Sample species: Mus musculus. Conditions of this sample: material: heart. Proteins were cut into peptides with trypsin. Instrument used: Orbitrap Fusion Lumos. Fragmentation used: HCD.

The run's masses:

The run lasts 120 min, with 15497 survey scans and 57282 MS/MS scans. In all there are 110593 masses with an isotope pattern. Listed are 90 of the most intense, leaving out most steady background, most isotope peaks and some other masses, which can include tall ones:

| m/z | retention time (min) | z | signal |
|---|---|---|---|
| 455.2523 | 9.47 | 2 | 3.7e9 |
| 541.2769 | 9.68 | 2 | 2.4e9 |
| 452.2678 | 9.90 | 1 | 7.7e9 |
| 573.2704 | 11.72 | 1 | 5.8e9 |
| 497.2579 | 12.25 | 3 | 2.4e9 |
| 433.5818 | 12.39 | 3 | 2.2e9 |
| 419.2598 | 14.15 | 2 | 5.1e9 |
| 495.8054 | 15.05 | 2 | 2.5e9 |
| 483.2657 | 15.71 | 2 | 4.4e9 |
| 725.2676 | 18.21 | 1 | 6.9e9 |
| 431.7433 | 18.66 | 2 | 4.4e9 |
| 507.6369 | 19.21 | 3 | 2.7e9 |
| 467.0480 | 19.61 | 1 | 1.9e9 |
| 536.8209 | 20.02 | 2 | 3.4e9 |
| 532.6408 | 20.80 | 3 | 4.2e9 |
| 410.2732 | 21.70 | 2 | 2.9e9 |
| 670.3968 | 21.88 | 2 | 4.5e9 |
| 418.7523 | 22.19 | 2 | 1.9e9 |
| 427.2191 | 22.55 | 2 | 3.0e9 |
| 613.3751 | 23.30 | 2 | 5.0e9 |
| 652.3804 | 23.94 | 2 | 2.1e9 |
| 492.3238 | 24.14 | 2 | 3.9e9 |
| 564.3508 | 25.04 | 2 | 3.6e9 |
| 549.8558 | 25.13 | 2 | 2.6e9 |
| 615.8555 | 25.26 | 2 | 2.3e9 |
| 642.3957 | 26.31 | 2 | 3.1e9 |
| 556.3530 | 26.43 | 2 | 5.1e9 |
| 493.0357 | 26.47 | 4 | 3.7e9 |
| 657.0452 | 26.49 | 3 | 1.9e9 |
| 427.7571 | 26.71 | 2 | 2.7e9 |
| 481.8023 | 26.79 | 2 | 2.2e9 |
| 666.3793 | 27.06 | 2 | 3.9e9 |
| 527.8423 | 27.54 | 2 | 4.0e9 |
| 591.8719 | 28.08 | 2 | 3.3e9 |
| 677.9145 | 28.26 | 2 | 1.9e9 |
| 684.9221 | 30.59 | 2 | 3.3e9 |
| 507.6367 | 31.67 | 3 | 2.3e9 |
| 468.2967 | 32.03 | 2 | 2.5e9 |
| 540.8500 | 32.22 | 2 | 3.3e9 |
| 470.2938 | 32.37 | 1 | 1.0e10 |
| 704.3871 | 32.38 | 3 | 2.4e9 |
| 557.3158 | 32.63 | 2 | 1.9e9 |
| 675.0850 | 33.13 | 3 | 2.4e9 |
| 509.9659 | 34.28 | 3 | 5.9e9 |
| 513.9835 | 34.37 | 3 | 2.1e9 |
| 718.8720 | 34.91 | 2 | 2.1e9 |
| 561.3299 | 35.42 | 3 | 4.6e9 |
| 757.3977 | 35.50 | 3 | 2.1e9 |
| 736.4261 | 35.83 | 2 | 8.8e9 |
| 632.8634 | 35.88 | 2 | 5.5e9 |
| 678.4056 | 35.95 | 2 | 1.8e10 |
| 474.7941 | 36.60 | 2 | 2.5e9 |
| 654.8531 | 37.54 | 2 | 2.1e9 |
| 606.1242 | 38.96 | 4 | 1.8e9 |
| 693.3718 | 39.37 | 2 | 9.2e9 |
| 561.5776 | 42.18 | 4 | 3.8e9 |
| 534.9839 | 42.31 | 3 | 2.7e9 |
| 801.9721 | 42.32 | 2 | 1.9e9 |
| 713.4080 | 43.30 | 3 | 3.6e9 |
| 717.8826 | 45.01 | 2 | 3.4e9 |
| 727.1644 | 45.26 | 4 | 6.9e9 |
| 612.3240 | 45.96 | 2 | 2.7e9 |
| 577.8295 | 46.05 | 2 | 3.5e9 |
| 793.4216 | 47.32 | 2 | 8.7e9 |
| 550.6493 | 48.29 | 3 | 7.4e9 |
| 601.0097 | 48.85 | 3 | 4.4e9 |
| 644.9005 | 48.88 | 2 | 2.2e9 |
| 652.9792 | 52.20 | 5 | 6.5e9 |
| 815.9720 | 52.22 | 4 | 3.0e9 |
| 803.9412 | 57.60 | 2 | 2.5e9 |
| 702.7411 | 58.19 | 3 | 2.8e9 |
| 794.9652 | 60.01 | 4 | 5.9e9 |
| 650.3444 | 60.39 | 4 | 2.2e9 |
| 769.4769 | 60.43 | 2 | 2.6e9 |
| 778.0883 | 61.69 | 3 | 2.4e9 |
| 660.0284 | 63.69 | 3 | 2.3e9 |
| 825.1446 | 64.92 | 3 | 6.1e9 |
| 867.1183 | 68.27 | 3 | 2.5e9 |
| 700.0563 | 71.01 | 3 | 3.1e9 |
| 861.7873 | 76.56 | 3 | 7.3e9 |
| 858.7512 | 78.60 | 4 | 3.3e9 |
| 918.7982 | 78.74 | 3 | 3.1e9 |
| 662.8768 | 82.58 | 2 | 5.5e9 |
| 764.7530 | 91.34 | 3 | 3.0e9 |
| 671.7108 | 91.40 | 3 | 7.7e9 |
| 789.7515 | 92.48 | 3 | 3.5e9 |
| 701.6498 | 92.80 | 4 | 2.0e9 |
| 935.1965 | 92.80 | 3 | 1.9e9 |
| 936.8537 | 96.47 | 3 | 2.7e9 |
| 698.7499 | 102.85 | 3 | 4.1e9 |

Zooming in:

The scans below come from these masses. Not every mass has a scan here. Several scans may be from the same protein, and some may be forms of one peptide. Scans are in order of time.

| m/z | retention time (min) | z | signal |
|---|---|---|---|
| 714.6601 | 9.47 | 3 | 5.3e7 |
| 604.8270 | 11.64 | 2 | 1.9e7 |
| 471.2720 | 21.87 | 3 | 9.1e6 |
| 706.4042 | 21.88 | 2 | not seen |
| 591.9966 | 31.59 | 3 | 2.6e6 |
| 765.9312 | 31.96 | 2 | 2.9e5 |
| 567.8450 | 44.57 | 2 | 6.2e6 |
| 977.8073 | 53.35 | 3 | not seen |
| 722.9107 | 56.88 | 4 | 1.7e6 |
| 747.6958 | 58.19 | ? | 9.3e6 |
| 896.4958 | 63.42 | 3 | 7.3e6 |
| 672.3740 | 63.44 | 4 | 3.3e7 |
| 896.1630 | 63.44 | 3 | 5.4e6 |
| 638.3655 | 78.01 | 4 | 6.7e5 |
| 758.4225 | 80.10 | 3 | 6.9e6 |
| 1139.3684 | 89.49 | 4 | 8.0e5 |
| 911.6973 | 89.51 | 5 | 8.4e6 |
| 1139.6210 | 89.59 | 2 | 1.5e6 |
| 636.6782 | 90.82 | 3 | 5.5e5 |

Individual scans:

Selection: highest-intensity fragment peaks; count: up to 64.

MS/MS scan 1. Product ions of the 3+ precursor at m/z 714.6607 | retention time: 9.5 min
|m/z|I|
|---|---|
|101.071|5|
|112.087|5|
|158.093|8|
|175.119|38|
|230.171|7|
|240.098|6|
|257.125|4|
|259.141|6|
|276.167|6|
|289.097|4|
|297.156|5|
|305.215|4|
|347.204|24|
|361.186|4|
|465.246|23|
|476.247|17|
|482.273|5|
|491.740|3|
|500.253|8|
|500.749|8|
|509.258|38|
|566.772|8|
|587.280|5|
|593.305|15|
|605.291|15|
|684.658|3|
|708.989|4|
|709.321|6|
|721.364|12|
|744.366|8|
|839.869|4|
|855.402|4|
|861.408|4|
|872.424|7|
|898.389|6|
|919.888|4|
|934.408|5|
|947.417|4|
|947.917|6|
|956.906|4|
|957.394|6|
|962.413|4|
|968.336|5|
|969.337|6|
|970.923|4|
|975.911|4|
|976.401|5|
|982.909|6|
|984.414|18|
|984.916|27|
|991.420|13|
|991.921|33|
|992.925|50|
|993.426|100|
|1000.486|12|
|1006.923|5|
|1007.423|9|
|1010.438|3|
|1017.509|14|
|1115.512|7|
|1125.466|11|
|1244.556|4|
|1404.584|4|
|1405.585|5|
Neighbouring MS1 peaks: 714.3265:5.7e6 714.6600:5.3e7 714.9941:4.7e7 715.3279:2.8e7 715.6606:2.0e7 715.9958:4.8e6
Suggested sequence: (tmtpro)-C(cam)QQC(cam)EDQQREEATR (confidence 99%)
Identified fragments: 101.071 (Imm-Q) | 112.087 (Imm-R-NH3) | 158.093 (y1-NH3) | 175.119 (y1) | 257.125 (int(QQ)) | 259.141 (y2-NH3) | 276.167 (y2) | 289.097 (int(QC(cam))) | 305.215 (tag ion) | 347.204 (y3) | 465.246 (b1) | 476.247 (y4) | 500.253 (y8-H2O++) | 500.749 (y8-NH3++) | 509.258 (y8++) | 566.772 (y9++) | 587.280 (y5-H2O) | 593.305 (b2) | 605.291 (y5) | 708.989 (parent-NH3+++) | 709.321 (parent-NH3+++ M+1) | 721.364 (b3) | 744.366 (y6-NH3) | 872.424 (y7-NH3) | 898.389 (b11++) | 975.911 (b13-NH3++) | 1000.486 (y8-NH3) | 1010.438 (b5) | 1017.509 (y8) | 1115.512 (y9-NH3) | 1125.466 (b6) | 1244.556 (y10-NH3) | 1404.584 (y11-NH3) | 1405.585 (y11-NH3 M+1)

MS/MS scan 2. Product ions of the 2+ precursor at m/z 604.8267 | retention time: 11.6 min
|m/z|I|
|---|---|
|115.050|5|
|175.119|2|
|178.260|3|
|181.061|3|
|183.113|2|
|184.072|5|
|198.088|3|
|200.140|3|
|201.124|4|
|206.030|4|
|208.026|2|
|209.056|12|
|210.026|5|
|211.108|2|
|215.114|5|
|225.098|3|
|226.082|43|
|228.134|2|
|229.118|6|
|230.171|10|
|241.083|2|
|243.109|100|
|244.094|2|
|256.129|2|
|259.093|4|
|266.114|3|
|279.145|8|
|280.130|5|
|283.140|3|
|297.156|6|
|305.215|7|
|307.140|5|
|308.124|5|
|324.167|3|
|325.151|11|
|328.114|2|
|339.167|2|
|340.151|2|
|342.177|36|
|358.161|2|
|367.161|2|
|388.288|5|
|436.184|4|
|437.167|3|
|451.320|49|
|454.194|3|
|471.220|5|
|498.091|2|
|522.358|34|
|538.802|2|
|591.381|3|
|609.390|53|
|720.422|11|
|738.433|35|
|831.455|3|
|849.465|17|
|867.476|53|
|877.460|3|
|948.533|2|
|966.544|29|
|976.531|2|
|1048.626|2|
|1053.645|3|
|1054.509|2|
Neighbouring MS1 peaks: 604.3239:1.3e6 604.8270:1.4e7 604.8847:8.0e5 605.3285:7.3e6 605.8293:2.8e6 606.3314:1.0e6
Suggested sequence: NQVEESAK(tmtpro) (confidence 99%)
Identified fragments: 200.140 (int(QV-CO)) | 201.124 (int(VE-CO)) | 211.108 (int(VE-H2O)) | 215.114 (a2) | 225.098 (b2-H2O) | 226.082 (b2-NH3) | 228.134 (int(QV)) | 229.118 (int(VE)) | 241.083 (int(EE-H2O)) | 243.109 (b2) | 259.093 (int(EE)) | 305.215 (tag ion) | 324.167 (b3-H2O) | 325.151 (b3-NH3) | 340.151 (int(VEE-H2O)) | 342.177 (b3) | 358.161 (int(VEE)) | 451.320 (y1) | 454.194 (b4-NH3) | 471.220 (b4) | 522.358 (y2) | 538.802 (y7-H2O++) | 591.381 (y3-H2O) | 609.390 (y3) | 720.422 (y4-H2O) | 738.433 (y4) | 849.465 (y5-H2O) | 867.476 (y5) | 948.533 (y6-H2O) | 966.544 (y6)

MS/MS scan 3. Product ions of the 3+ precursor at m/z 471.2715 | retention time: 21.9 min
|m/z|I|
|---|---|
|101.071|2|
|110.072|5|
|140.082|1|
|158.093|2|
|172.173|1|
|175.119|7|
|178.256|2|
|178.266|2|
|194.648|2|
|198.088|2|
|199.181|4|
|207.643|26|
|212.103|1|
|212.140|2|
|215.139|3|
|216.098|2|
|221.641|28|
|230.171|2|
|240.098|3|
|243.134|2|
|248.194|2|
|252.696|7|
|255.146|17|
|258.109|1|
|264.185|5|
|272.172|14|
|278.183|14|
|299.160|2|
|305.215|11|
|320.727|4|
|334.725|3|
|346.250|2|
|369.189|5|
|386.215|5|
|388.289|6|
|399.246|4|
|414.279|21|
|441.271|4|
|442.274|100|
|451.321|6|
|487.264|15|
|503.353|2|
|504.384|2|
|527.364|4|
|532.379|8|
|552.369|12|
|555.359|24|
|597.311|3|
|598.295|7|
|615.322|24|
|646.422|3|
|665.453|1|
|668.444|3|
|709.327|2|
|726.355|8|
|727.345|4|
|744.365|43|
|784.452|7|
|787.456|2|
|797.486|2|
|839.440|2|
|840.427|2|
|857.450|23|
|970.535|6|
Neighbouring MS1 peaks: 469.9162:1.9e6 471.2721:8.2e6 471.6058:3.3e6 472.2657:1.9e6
Suggested sequence: (tmtpro)-HLLEQTNPR (confidence 99%)
Identified fragments: 101.071 (Imm-Q) | 110.072 (Imm-H) | 158.093 (y1-NH3) | 175.119 (y1) | 198.088 (int(TN-H2O)) | 212.103 (int(NP)) | 215.139 (int(LE-CO)) | 216.098 (int(TN)) | 221.641 (b1++) | 240.098 (int(EQ-H2O)) | 243.134 (int(LE)) | 255.146 (y2-NH3) | 258.109 (int(EQ)) | 272.172 (y2) | 278.183 (b2++) | 299.160 (y5-H2O++) | 305.215 (tag ion) | 334.725 (b3++) | 369.189 (y3-NH3) | 386.215 (y3) | 399.246 (b4++) | 414.279 (a1) | 442.274 (b1) | 487.264 (y4) | 527.364 (a2) | 555.359 (b2) | 597.311 (y5-H2O) | 598.295 (y5-NH3) | 615.322 (y5) | 668.444 (b3) | 726.355 (y6-H2O) | 727.345 (y6-NH3) | 744.365 (y6) | 797.486 (b4) | 839.440 (y7-H2O) | 840.427 (y7-NH3) | 857.450 (y7) | 970.535 (y8)

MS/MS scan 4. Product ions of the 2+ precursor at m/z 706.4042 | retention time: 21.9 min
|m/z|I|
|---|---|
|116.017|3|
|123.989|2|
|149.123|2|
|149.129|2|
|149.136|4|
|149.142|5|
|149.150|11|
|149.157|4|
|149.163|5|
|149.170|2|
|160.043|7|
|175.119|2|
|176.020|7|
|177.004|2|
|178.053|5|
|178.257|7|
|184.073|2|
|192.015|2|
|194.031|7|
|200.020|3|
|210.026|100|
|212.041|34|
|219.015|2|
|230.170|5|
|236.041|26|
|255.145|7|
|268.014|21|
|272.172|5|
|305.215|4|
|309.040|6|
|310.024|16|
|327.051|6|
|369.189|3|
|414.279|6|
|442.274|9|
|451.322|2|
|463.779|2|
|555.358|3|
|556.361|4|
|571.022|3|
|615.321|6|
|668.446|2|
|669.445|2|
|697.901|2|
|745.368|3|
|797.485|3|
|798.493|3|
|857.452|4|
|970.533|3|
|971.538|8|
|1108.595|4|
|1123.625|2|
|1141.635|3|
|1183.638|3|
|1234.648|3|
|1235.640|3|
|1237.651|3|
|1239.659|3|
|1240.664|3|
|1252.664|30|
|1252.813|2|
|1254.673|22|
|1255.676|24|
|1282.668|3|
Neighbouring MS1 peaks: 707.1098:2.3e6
The same neutral mass as scan 3, in a different charge state and at about the same time. The peaks in common include that scan's b2, b3, b4, y1, y2, y5, y7 and y8.
Suggested sequence: (tmtpro)-HLLEQTNPR (confidence 90%)
Identified fragments: 175.119 (y1) | 255.145 (y2-NH3) | 272.172 (y2) | 305.215 (tag ion) | 369.189 (y3-NH3) | 414.279 (a1) | 442.274 (b1) | 555.358 (b2) | 615.321 (y5) | 668.446 (b3) | 797.485 (b4) | 857.452 (y7) | 970.533 (y8)

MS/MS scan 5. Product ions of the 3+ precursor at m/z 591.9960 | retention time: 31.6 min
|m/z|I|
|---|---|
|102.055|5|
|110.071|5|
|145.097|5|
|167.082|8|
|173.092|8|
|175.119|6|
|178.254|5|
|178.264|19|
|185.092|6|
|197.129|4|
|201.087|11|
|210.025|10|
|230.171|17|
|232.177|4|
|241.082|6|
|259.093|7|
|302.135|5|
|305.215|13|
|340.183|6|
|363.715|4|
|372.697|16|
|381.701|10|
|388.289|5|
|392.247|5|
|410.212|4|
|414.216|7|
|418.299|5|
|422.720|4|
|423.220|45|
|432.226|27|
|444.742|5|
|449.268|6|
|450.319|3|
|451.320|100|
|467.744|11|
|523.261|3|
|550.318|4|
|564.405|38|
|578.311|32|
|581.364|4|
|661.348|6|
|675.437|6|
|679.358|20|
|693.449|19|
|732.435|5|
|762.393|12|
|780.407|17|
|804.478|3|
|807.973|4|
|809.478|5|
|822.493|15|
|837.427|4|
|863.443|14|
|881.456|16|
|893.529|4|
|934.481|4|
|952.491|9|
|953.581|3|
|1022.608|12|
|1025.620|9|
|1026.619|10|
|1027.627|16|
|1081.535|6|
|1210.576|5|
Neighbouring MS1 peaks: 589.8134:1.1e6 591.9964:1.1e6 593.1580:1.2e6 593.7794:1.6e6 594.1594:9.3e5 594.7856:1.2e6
Suggested sequence: (tmtpro)-SGETTTAEEIK(tmtpro) (confidence 99%)
Identified fragments: 102.055 (Imm-E) | 145.097 (int(TA-CO)) | 173.092 (int(TA)) | 201.087 (int(AE)) | 241.082 (int(EE-H2O)) | 259.093 (int(EE)) | 302.135 (int(TAE)) | 305.215 (tag ion) | 392.247 (b1) | 449.268 (b2) | 451.320 (y1) | 550.318 (a3) | 564.405 (y2) | 578.311 (b3) | 661.348 (b4-H2O) | 675.437 (y3-H2O) | 679.358 (b4) | 693.449 (y3) | 762.393 (b5-H2O) | 780.407 (b5) | 804.478 (y4-H2O) | 822.493 (y4) | 863.443 (b6-H2O) | 881.456 (b6) | 893.529 (y5) | 934.481 (b7-H2O) | 952.491 (b7) | 1081.535 (b8) | 1210.576 (b9)

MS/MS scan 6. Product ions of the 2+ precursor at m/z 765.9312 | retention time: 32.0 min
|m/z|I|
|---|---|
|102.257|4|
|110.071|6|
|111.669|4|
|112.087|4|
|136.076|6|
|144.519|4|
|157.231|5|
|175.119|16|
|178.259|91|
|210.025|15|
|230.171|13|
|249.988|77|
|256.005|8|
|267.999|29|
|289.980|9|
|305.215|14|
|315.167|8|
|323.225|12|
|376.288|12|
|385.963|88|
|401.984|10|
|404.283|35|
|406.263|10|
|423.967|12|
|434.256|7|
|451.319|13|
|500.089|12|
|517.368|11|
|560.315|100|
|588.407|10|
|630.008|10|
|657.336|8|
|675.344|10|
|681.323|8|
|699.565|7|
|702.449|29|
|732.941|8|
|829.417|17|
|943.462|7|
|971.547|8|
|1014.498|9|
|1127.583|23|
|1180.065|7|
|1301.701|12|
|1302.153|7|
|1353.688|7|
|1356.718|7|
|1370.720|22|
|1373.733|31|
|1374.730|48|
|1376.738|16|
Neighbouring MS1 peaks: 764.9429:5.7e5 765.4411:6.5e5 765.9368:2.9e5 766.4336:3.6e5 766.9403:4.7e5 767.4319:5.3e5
Suggested sequence: (tmtpro)-VLANPGN(deam)SQVAR (confidence 99%)
Identified fragments: 112.087 (Imm-R-NH3) | 175.119 (y1) | 305.215 (tag ion) | 315.167 (int(SQV)) | 376.288 (a1) | 404.283 (b1) | 517.368 (b2) | 560.315 (y5) | 588.407 (b3) | 657.336 (y6-H2O) | 675.344 (y6) | 702.449 (b4) | 829.417 (y8) | 943.462 (y9) | 971.547 (b7) | 1014.498 (y10) | 1127.583 (y11)

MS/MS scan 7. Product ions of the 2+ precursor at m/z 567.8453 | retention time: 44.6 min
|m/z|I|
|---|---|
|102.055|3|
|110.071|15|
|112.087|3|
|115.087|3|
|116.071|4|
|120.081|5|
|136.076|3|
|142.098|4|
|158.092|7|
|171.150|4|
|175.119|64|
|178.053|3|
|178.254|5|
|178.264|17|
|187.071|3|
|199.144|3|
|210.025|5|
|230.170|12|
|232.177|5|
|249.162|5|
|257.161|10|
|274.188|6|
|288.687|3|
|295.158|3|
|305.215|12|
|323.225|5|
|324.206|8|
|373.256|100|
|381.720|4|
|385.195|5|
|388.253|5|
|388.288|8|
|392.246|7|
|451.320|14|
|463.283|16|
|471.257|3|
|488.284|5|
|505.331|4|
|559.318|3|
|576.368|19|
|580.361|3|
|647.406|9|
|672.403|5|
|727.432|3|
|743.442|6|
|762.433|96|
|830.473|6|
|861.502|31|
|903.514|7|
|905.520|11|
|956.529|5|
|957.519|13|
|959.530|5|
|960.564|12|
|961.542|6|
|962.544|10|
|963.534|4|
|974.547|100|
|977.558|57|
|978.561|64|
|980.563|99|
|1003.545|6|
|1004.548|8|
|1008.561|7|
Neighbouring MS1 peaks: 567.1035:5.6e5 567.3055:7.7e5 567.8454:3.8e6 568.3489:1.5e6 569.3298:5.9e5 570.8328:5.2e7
Suggested sequence: (tmtpro)-SALADVVR (confidence 99%)
Identified fragments: 112.087 (Imm-R-NH3) | 158.092 (y1-NH3) | 171.150 (int(VV-CO)) | 175.119 (y1) | 187.071 (int(AD)) | 199.144 (int(VV)) | 257.161 (y2-NH3) | 274.188 (y2) | 305.215 (tag ion) | 373.256 (y3) | 392.246 (b1) | 463.283 (b2) | 471.257 (y4-NH3) | 488.284 (y4) | 559.318 (y5) | 576.368 (b3) | 647.406 (b4) | 672.403 (y6) | 743.442 (y7) | 762.433 (b5) | 861.502 (b6) | 960.564 (b7)

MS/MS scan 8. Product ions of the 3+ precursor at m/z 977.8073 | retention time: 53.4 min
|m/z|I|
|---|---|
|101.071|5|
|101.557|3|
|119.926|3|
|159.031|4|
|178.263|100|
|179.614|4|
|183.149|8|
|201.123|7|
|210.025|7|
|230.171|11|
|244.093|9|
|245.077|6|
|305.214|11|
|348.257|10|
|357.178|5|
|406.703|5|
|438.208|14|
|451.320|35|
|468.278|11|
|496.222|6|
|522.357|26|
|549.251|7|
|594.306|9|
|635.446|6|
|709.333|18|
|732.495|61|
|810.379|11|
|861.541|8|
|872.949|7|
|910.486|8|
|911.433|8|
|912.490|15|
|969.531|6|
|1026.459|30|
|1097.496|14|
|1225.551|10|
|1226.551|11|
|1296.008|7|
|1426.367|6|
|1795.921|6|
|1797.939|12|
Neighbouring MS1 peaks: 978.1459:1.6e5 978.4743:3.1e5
Suggested sequence: (tmtpro)-SSDDTTDAQMDEQDLNEPLAK(tmtpro) (confidence 99%)
Identified fragments: 101.071 (Imm-Q) | 244.093 (int(QD)) | 245.077 (int(DE)) | 305.214 (tag ion) | 357.178 (int(QDL)) | 451.320 (y1) | 522.357 (y2) | 594.306 (b3) | 635.446 (y3) | 709.333 (b4) | 732.495 (y4) | 810.379 (b5) | 861.541 (y5) | 911.433 (b6) | 1026.459 (b7) | 1097.496 (b8) | 1225.551 (b9) | 1226.551 (b9 M+1)

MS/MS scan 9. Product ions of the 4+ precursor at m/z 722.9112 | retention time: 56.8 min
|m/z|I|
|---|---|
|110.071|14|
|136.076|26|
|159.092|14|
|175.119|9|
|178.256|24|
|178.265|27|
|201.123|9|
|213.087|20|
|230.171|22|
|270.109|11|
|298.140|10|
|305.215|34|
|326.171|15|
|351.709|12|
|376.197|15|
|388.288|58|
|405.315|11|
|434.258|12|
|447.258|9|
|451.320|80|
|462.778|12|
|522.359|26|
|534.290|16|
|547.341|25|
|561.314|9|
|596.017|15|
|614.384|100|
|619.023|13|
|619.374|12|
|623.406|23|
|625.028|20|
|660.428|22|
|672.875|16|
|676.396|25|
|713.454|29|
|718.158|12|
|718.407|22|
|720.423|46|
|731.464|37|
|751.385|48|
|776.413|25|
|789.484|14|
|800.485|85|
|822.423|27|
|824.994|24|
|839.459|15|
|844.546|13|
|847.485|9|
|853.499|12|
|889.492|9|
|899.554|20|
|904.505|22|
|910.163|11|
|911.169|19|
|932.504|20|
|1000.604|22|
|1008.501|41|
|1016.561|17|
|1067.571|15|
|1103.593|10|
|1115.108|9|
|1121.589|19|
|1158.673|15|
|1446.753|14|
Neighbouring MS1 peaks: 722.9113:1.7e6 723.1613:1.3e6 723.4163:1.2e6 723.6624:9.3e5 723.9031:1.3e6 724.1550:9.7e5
Suggested sequence: (tmtpro)-ELIALQEDK(tmtpro)HSYETTAK(tmtpro) (confidence 99%)
Identified fragments: 110.071 (Imm-H) | 136.076 (Imm-Y) | 305.215 (tag ion) | 434.258 (b1) | 451.320 (y1) | 522.359 (y2) | 547.341 (b2) | 596.017 (b10+++) | 623.406 (y3) | 625.028 (b11+++) | 660.428 (b3) | 713.454 (b4-H2O) | 718.407 (parent-H2O++++) | 731.464 (b4) | 824.994 (b9++) | 844.546 (b5) | 853.499 (y5) | 1016.561 (y6) | 1103.593 (y7) | 1115.108 (y14++)

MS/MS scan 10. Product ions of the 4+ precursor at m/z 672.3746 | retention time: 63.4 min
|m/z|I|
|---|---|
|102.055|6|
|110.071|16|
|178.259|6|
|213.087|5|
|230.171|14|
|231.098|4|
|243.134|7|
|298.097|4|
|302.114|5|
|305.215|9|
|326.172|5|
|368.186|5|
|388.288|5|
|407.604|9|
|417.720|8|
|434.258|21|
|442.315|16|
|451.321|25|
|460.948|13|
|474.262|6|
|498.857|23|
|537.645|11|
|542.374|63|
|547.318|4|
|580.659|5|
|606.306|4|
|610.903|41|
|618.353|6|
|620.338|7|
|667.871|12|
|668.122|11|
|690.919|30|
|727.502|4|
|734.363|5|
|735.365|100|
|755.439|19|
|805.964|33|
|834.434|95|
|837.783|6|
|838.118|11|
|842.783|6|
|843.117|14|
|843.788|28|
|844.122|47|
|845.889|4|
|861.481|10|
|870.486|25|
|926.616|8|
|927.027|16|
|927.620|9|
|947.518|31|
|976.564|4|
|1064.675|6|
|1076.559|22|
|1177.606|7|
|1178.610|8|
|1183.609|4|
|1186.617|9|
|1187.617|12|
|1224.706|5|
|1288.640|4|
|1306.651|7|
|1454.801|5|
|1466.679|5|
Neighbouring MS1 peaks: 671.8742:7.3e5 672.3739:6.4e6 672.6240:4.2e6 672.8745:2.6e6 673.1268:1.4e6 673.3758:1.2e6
Suggested sequence: (tmtpro)-EWDVLETEC(cam)HSLK(tmtpro)K(tmtpro) (confidence 99%)
Identified fragments: 102.055 (Imm-E) | 110.071 (Imm-H) | 213.087 (int(ET-H2O)) | 231.098 (int(ET)) | 243.134 (int(LE)) | 298.097 (int(C(cam)H)) | 302.114 (int(WD)) | 305.215 (tag ion) | 407.604 (y5+++) | 434.258 (b1) | 442.315 (y2++) | 451.321 (y1) | 460.948 (y6+++) | 498.857 (y3++) | 537.645 (y8+++) | 542.374 (y4++) | 580.659 (y9+++) | 610.903 (y5++) | 618.353 (y10+++) | 620.338 (b2) | 667.871 (parent-H2O++++) | 668.122 (parent-NH3++++) | 690.919 (y6++) | 735.365 (b3) | 755.439 (y7++) | 805.964 (y8++) | 834.434 (b4) | 845.889 (b11++) | 861.481 (y9-H2O++) | 870.486 (y9++) | 927.027 (y10++) | 947.518 (b5) | 976.564 (y11++) | 1076.559 (b6) | 1177.606 (b7) | 1178.610 (b7 M+1) | 1288.640 (b8-H2O) | 1306.651 (b8) | 1466.679 (b9)

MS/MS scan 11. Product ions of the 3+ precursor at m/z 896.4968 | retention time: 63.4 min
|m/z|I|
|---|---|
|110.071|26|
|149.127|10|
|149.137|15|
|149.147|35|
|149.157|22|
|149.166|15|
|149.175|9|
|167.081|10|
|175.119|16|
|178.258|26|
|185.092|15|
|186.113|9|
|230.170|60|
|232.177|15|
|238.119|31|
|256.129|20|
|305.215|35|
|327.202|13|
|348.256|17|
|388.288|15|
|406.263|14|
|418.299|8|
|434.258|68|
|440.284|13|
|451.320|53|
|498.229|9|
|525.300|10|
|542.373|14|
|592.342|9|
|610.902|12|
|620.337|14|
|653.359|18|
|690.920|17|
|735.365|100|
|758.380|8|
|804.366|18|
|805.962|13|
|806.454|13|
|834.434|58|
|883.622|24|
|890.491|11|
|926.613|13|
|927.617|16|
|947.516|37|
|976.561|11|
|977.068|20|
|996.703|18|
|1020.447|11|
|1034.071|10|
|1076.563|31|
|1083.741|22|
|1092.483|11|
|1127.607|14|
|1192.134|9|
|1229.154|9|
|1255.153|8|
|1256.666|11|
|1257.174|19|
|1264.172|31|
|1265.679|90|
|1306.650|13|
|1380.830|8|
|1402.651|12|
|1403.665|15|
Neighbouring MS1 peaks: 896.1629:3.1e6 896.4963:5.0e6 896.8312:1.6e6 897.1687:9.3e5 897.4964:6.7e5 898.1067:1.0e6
Suggested sequence: (tmtpro)-EWDVLETEC(cam)HSLK(tmtpro)K(tmtpro) via the M+1 peak (confidence 99%)
Identified fragments: 110.071 (Imm-H) | 305.215 (tag ion) | 406.263 (a1) | 434.258 (b1) | 451.320 (y1) | 542.373 (y4++) | 592.342 (a2) | 610.902 (y5++) | 620.337 (b2) | 690.920 (y6++) | 735.365 (b3) | 805.962 (y8++) | 834.434 (b4) | 883.622 (y2) | 890.491 (parent-NH3+++) | 947.516 (b5) | 976.561 (y11++) | 977.068 (y11++ M+1) | 996.703 (y3) | 1034.071 (y12++) | 1076.563 (b6) | 1083.741 (y4) | 1306.650 (b8) | 1380.830 (y6)

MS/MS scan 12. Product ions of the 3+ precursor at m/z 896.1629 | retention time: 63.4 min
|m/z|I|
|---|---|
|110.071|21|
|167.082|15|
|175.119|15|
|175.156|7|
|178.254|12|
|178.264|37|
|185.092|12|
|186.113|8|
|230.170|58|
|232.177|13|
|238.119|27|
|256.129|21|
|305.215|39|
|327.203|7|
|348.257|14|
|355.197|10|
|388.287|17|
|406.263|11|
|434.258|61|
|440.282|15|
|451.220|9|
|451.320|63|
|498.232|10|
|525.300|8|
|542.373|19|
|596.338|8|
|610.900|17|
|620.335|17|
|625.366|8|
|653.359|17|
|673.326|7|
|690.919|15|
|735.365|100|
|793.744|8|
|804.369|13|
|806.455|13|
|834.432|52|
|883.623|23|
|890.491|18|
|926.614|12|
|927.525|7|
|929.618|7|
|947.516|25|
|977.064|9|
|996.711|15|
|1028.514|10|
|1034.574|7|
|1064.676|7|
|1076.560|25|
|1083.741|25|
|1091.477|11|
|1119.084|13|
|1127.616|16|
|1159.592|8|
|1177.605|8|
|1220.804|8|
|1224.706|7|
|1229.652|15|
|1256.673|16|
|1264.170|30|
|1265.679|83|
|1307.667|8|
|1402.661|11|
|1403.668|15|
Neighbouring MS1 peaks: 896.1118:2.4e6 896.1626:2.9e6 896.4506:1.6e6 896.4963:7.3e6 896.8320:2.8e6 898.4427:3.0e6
Same neutral mass as scan 10, at another charge and at about the same time. The peaks in common include scan 10's b4, b5, b6, b7, y1, y4++, y5++ and y6++.
Suggested sequence: (tmtpro)-EWDVLETEC(cam)HSLK(tmtpro)K(tmtpro) (confidence 99%)
Identified fragments: 110.071 (Imm-H) | 305.215 (tag ion) | 406.263 (a1) | 434.258 (b1) | 451.320 (y1) | 542.373 (y4++) | 610.900 (y5++) | 620.335 (b2) | 690.919 (y6++) | 735.365 (b3) | 834.432 (b4) | 883.623 (y2) | 890.491 (parent-NH3+++) | 947.516 (b5) | 996.711 (y3) | 1076.560 (b6) | 1083.741 (y4) | 1159.592 (b7-H2O) | 1177.605 (b7) | 1220.804 (y5)

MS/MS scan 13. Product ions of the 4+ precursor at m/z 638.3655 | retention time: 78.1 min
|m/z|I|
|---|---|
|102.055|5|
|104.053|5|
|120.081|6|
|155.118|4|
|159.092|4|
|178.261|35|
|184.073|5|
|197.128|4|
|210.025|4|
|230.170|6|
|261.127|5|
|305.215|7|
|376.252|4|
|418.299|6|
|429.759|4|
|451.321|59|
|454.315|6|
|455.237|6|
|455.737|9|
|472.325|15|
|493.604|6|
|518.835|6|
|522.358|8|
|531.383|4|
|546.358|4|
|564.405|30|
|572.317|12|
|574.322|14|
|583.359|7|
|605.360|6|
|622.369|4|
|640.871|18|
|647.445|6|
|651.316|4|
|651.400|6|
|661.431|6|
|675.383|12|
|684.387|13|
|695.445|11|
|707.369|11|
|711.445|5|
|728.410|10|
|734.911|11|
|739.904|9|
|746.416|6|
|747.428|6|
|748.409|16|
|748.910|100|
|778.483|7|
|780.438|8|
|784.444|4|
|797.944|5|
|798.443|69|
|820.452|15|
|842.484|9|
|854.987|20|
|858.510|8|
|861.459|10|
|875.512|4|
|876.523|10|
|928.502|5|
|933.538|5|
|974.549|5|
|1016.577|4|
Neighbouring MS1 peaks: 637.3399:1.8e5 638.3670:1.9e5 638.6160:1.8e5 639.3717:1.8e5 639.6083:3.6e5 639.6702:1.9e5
Suggested sequence: (tmtpro)-GK(tmtpro)IEEDSEVLM(ox)MIK(tmtpro) (confidence 90%); alternatively (tmtpro)-GK(tmtpro)IEEDSEVLMM(ox)IK(tmtpro) (confidence 10%)
Identified fragments under the best match: 102.055 (Imm-E) | 104.053 (Imm-M) | 261.127 (int(LM(ox))) | 305.215 (tag ion) | 451.321 (y1) | 454.315 (b3++) | 518.835 (b4++) | 564.405 (y2) | 583.359 (b5++) | 622.369 (parent-CH4SO++++) | 640.871 (b6++) | 675.383 (b7-H2O++) | 684.387 (b7++) | 695.445 (y3) | 739.904 (b8-H2O++) | 748.910 (b8++) | 778.483 (y4-CH4SO) | 798.443 (b9++) | 842.484 (y4) | 854.987 (b10++) | 928.502 (b11++)

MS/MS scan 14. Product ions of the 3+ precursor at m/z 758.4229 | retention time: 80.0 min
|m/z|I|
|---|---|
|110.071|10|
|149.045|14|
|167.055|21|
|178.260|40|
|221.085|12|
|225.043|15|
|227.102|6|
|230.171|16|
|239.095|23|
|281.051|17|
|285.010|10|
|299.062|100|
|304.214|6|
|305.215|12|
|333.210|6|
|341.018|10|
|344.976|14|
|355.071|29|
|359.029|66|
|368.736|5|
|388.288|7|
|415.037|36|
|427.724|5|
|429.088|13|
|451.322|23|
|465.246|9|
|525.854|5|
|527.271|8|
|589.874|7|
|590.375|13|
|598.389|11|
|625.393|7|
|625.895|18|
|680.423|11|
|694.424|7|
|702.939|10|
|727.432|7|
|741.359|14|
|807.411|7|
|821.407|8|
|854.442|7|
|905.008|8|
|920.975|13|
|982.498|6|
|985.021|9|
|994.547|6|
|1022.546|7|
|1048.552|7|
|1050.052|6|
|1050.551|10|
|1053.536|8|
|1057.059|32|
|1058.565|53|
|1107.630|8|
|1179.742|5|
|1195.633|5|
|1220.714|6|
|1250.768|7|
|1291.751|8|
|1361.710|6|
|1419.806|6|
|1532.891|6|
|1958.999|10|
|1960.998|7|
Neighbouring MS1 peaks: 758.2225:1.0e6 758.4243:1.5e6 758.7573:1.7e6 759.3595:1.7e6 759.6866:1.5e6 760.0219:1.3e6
Suggested sequence: (tmtpro)-C(cam)FELQALLEEERK(tmtpro) (confidence 90%)
Identified fragments: 304.214 (y2++) | 305.215 (tag ion) | 368.736 (y3++) | 451.322 (y1) | 465.246 (b1) | 741.359 (b3) | 854.442 (b4) | 905.008 (y12++) | 982.498 (b5) | 994.547 (y5) | 1053.536 (b6) | 1107.630 (y6) | 1220.714 (y7) | 1291.751 (y8) | 1419.806 (y9) | 1532.891 (y10)

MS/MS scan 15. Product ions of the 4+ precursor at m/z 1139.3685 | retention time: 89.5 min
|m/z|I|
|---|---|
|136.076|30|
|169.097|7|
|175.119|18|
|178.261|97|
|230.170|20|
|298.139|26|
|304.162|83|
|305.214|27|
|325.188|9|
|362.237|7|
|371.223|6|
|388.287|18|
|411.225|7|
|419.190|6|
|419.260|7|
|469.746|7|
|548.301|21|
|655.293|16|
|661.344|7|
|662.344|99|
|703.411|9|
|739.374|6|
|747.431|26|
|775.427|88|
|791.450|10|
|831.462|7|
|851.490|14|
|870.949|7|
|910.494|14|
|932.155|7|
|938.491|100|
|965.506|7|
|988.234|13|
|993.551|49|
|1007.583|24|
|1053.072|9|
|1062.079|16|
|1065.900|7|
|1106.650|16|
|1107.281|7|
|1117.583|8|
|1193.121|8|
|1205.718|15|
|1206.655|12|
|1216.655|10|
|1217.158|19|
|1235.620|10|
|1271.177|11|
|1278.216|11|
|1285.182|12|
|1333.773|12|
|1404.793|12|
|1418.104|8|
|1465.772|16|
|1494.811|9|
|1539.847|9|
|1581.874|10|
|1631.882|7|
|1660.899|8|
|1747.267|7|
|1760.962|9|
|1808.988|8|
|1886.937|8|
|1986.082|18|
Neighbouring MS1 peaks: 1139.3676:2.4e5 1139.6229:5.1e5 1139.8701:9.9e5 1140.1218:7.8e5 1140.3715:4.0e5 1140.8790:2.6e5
Suggested sequence: (tmtpro)-GGENIYPAELEDFFLK(tmtpro)HPQVQEAQVVGVK(tmtpro)DER (confidence 99%)
Identified fragments: 136.076 (Imm-Y) | 169.097 (int(PA)) | 175.119 (y1) | 298.139 (int(PAE)) | 304.162 (y2) | 305.214 (tag ion) | 325.188 (int(PQV)) | 362.237 (b1) | 411.225 (int(PAEL)) | 419.190 (y3) | 419.260 (b2) | 548.301 (b3) | 655.293 (int(PAELED)) | 662.344 (b4) | 747.431 (a5) | 775.427 (b5) | 831.462 (y12++) | 851.490 (y4) | 910.494 (a6) | 932.155 (b19+++) | 938.491 (b6) | 988.234 (y20+++) | 993.551 (y15++) | 1007.583 (y6) | 1053.072 (y16-H2O++) | 1062.079 (y16++) | 1106.650 (y7) | 1107.281 (y23+++) | 1205.718 (y8) | 1216.655 (b16++) | 1217.158 (b16++ M+1) | 1235.620 (b9) | 1285.182 (b17++) | 1333.773 (y9) | 1808.988 (y26++) | 1986.082 (y15)

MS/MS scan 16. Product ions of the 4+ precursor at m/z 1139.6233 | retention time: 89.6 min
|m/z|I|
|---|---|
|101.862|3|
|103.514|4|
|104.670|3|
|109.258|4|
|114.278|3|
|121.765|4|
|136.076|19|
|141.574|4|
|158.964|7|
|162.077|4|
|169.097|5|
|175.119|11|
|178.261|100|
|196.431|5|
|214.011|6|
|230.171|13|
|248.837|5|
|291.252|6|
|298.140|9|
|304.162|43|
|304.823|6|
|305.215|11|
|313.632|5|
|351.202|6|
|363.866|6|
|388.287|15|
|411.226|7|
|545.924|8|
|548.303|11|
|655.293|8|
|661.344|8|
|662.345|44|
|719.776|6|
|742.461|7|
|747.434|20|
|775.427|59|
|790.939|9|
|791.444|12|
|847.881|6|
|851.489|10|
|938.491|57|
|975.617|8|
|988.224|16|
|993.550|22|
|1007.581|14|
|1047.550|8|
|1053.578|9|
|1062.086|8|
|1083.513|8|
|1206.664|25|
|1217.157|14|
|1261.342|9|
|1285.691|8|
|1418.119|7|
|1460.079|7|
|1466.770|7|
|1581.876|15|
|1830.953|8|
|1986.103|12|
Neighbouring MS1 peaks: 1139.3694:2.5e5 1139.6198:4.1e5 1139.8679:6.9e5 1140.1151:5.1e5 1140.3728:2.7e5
Suggested sequence: (tmtpro)-GGENIYPAELEDFFLK(tmtpro)HPQVQEAQVVGVK(tmtpro)DER via the M+1 peak (confidence 90%)
Identified fragments: 136.076 (Imm-Y) | 169.097 (int(PA)) | 175.119 (y1) | 298.140 (int(PAE)) | 304.162 (y2) | 305.215 (tag ion) | 411.226 (int(PAEL)) | 548.303 (b3) | 655.293 (int(PAELED)) | 662.345 (b4) | 747.434 (a5) | 775.427 (b5) | 851.489 (y4) | 938.491 (b6) | 988.224 (y20+++) | 993.550 (y15++) | 1007.581 (y6) | 1053.578 (y16-NH3++) | 1062.086 (y16++) | 1986.103 (y15)

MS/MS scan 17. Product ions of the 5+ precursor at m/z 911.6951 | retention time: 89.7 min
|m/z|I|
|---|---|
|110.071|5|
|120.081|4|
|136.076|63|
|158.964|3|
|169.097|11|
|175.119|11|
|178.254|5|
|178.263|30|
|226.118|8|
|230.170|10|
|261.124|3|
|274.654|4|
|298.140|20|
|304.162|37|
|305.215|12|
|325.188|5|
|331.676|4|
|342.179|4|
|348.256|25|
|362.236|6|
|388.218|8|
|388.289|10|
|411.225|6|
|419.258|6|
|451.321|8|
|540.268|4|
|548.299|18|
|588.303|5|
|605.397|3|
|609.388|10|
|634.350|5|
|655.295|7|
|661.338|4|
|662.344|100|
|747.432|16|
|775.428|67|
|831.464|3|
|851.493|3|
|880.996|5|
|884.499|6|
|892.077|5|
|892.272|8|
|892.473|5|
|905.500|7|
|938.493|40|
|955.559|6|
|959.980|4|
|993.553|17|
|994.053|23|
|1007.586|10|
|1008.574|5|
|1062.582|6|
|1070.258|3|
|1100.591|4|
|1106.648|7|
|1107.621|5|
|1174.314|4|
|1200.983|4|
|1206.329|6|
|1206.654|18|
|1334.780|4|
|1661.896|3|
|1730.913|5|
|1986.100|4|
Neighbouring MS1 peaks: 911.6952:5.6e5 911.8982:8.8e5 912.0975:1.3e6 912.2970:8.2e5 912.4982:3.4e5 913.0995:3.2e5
Same neutral mass as scan 15, at another charge and at about the same time. Shared peaks include that scan's y1, y2, y4, y6, y7, y12++, y15 and y15++.
Suggested sequence: (tmtpro)-GGENIYPAELEDFFLK(tmtpro)HPQVQEAQVVGVK(tmtpro)DER (confidence 90%)
Identified fragments: 110.071 (Imm-H) | 120.081 (Imm-F) | 136.076 (Imm-Y) | 169.097 (int(PA)) | 175.119 (y1) | 226.118 (int(PQ)) | 261.124 (int(YP)) | 298.140 (int(PAE)) | 304.162 (y2) | 305.215 (tag ion) | 325.188 (int(PQV)) | 362.236 (b1) | 411.225 (int(PAEL)) | 419.258 (b2) | 540.268 (int(PAELE)) | 548.299 (b3) | 634.350 (a4) | 655.295 (int(PAELED)) | 662.344 (b4) | 747.432 (a5) | 775.428 (b5) | 831.464 (y12++) | 851.493 (y4) | 880.996 (y13++) | 938.493 (b6) | 993.553 (y15++) | 994.053 (y15++ M+1) | 1007.586 (y6) | 1106.648 (y7) | 1206.329 (y26+++) | 1206.654 (y26+++ M+1) | 1334.780 (y18++) | 1986.100 (y15)

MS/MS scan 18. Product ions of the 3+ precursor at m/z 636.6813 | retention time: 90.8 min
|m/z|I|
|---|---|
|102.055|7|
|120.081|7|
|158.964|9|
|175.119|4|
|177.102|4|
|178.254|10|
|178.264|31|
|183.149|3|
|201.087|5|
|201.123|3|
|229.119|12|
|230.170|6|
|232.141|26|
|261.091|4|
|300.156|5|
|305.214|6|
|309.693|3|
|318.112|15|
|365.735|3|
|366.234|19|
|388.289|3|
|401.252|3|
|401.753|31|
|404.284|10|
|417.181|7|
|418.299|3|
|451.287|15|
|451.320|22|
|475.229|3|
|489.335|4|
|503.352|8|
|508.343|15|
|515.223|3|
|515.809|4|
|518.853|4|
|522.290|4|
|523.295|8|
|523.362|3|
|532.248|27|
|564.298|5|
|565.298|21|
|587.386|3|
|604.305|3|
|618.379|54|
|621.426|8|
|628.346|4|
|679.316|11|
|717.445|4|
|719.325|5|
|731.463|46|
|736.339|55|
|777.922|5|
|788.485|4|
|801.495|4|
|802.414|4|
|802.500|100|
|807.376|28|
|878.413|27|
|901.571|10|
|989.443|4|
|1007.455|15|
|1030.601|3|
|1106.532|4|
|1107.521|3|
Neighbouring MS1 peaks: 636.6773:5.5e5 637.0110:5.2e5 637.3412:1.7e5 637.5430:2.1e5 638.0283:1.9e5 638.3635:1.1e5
Suggested sequence: (tmtpro)-VVDLAVEAAGFGQDGR (confidence 90%)
Identified fragments: 102.055 (Imm-E) | 120.081 (Imm-F) | 175.119 (y1) | 201.087 (int(EA)) | 201.123 (int(DL-CO)) | 229.119 (int(DL)) | 232.141 (y2) | 300.156 (int(DLA)) | 305.214 (tag ion) | 404.284 (b1) | 475.229 (y4) | 503.352 (b2) | 515.223 (y5-NH3) | 532.248 (y5) | 618.379 (b3) | 679.316 (y6) | 731.463 (b4) | 736.339 (y7) | 802.500 (b5) | 807.376 (y8) | 878.413 (y9) | 901.571 (b6) | 989.443 (y10-H2O) | 1007.455 (y10) | 1106.532 (y11)

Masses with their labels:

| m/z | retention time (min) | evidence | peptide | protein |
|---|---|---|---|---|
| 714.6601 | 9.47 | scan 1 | (tmtpro)-C(cam)QQC(cam)EDQQREEATR | Slmap |
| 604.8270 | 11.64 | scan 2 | NQVEESAK(tmtpro) | Slmap |
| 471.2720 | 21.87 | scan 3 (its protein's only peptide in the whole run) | (tmtpro)-HLLEQTNPR | Mri1 (rests on one peptide) |
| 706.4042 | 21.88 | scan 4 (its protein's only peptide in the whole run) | (tmtpro)-HLLEQTNPR | Mri1 (rests on one peptide) |
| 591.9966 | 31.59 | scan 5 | (tmtpro)-SGETTTAEEIK(tmtpro) | Acsf2 |
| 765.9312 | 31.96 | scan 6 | (tmtpro)-VLANPGN(deam)SQVAR | Kpnb1 |
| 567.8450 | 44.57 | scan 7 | (tmtpro)-SALADVVR | Eml1 |
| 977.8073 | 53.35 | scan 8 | (tmtpro)-SSDDTTDAQMDEQDLNEPLAK(tmtpro) | Slmap |
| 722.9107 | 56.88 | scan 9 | (tmtpro)-ELIALQEDK(tmtpro)HSYETTAK(tmtpro) | Slmap |
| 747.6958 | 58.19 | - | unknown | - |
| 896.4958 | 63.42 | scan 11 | (tmtpro)-EWDVLETEC(cam)HSLK(tmtpro)K(tmtpro) via the M+1 peak | Slmap |
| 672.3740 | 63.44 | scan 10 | (tmtpro)-EWDVLETEC(cam)HSLK(tmtpro)K(tmtpro) | Slmap |
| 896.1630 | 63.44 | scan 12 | (tmtpro)-EWDVLETEC(cam)HSLK(tmtpro)K(tmtpro) | Slmap |
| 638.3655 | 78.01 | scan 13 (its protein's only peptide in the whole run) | (tmtpro)-GK(tmtpro)IEEDSEVLM(ox)MIK(tmtpro) (site uncertain) | Cuta (rests on one peptide) |
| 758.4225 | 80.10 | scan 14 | (tmtpro)-C(cam)FELQALLEEERK(tmtpro) | Slmap |
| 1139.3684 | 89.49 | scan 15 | (tmtpro)-GGENIYPAELEDFFLK(tmtpro)HPQVQEAQVVGVK(tmtpro)DER | Acsf2 |
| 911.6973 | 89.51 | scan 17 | (tmtpro)-GGENIYPAELEDFFLK(tmtpro)HPQVQEAQVVGVK(tmtpro)DER | Acsf2 |
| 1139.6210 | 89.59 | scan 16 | (tmtpro)-GGENIYPAELEDFFLK(tmtpro)HPQVQEAQVVGVK(tmtpro)DER via the M+1 peak | Acsf2 |
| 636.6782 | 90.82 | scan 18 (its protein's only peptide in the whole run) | (tmtpro)-VVDLAVEAAGFGQDGR | Engase (rests on one peptide) |

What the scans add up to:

- Scans 1, 2, 8, 9, 10, 11, 12 and 14: 6 peptides of Sarcolemmal membrane-associated protein (Slmap, Q3URD3). These scans cover residues 239-255, 475-495, 537-549, 553-560, 658-671 and 682-695 of its 845 residues.
- Scans 5, 15, 16 and 17: 2 peptides of Medium-chain acyl-CoA ligase ACSF2, mitochondrial (Acsf2, Q8VCW8). These scans cover residues 516-547 and 560-570 of its 615 residues.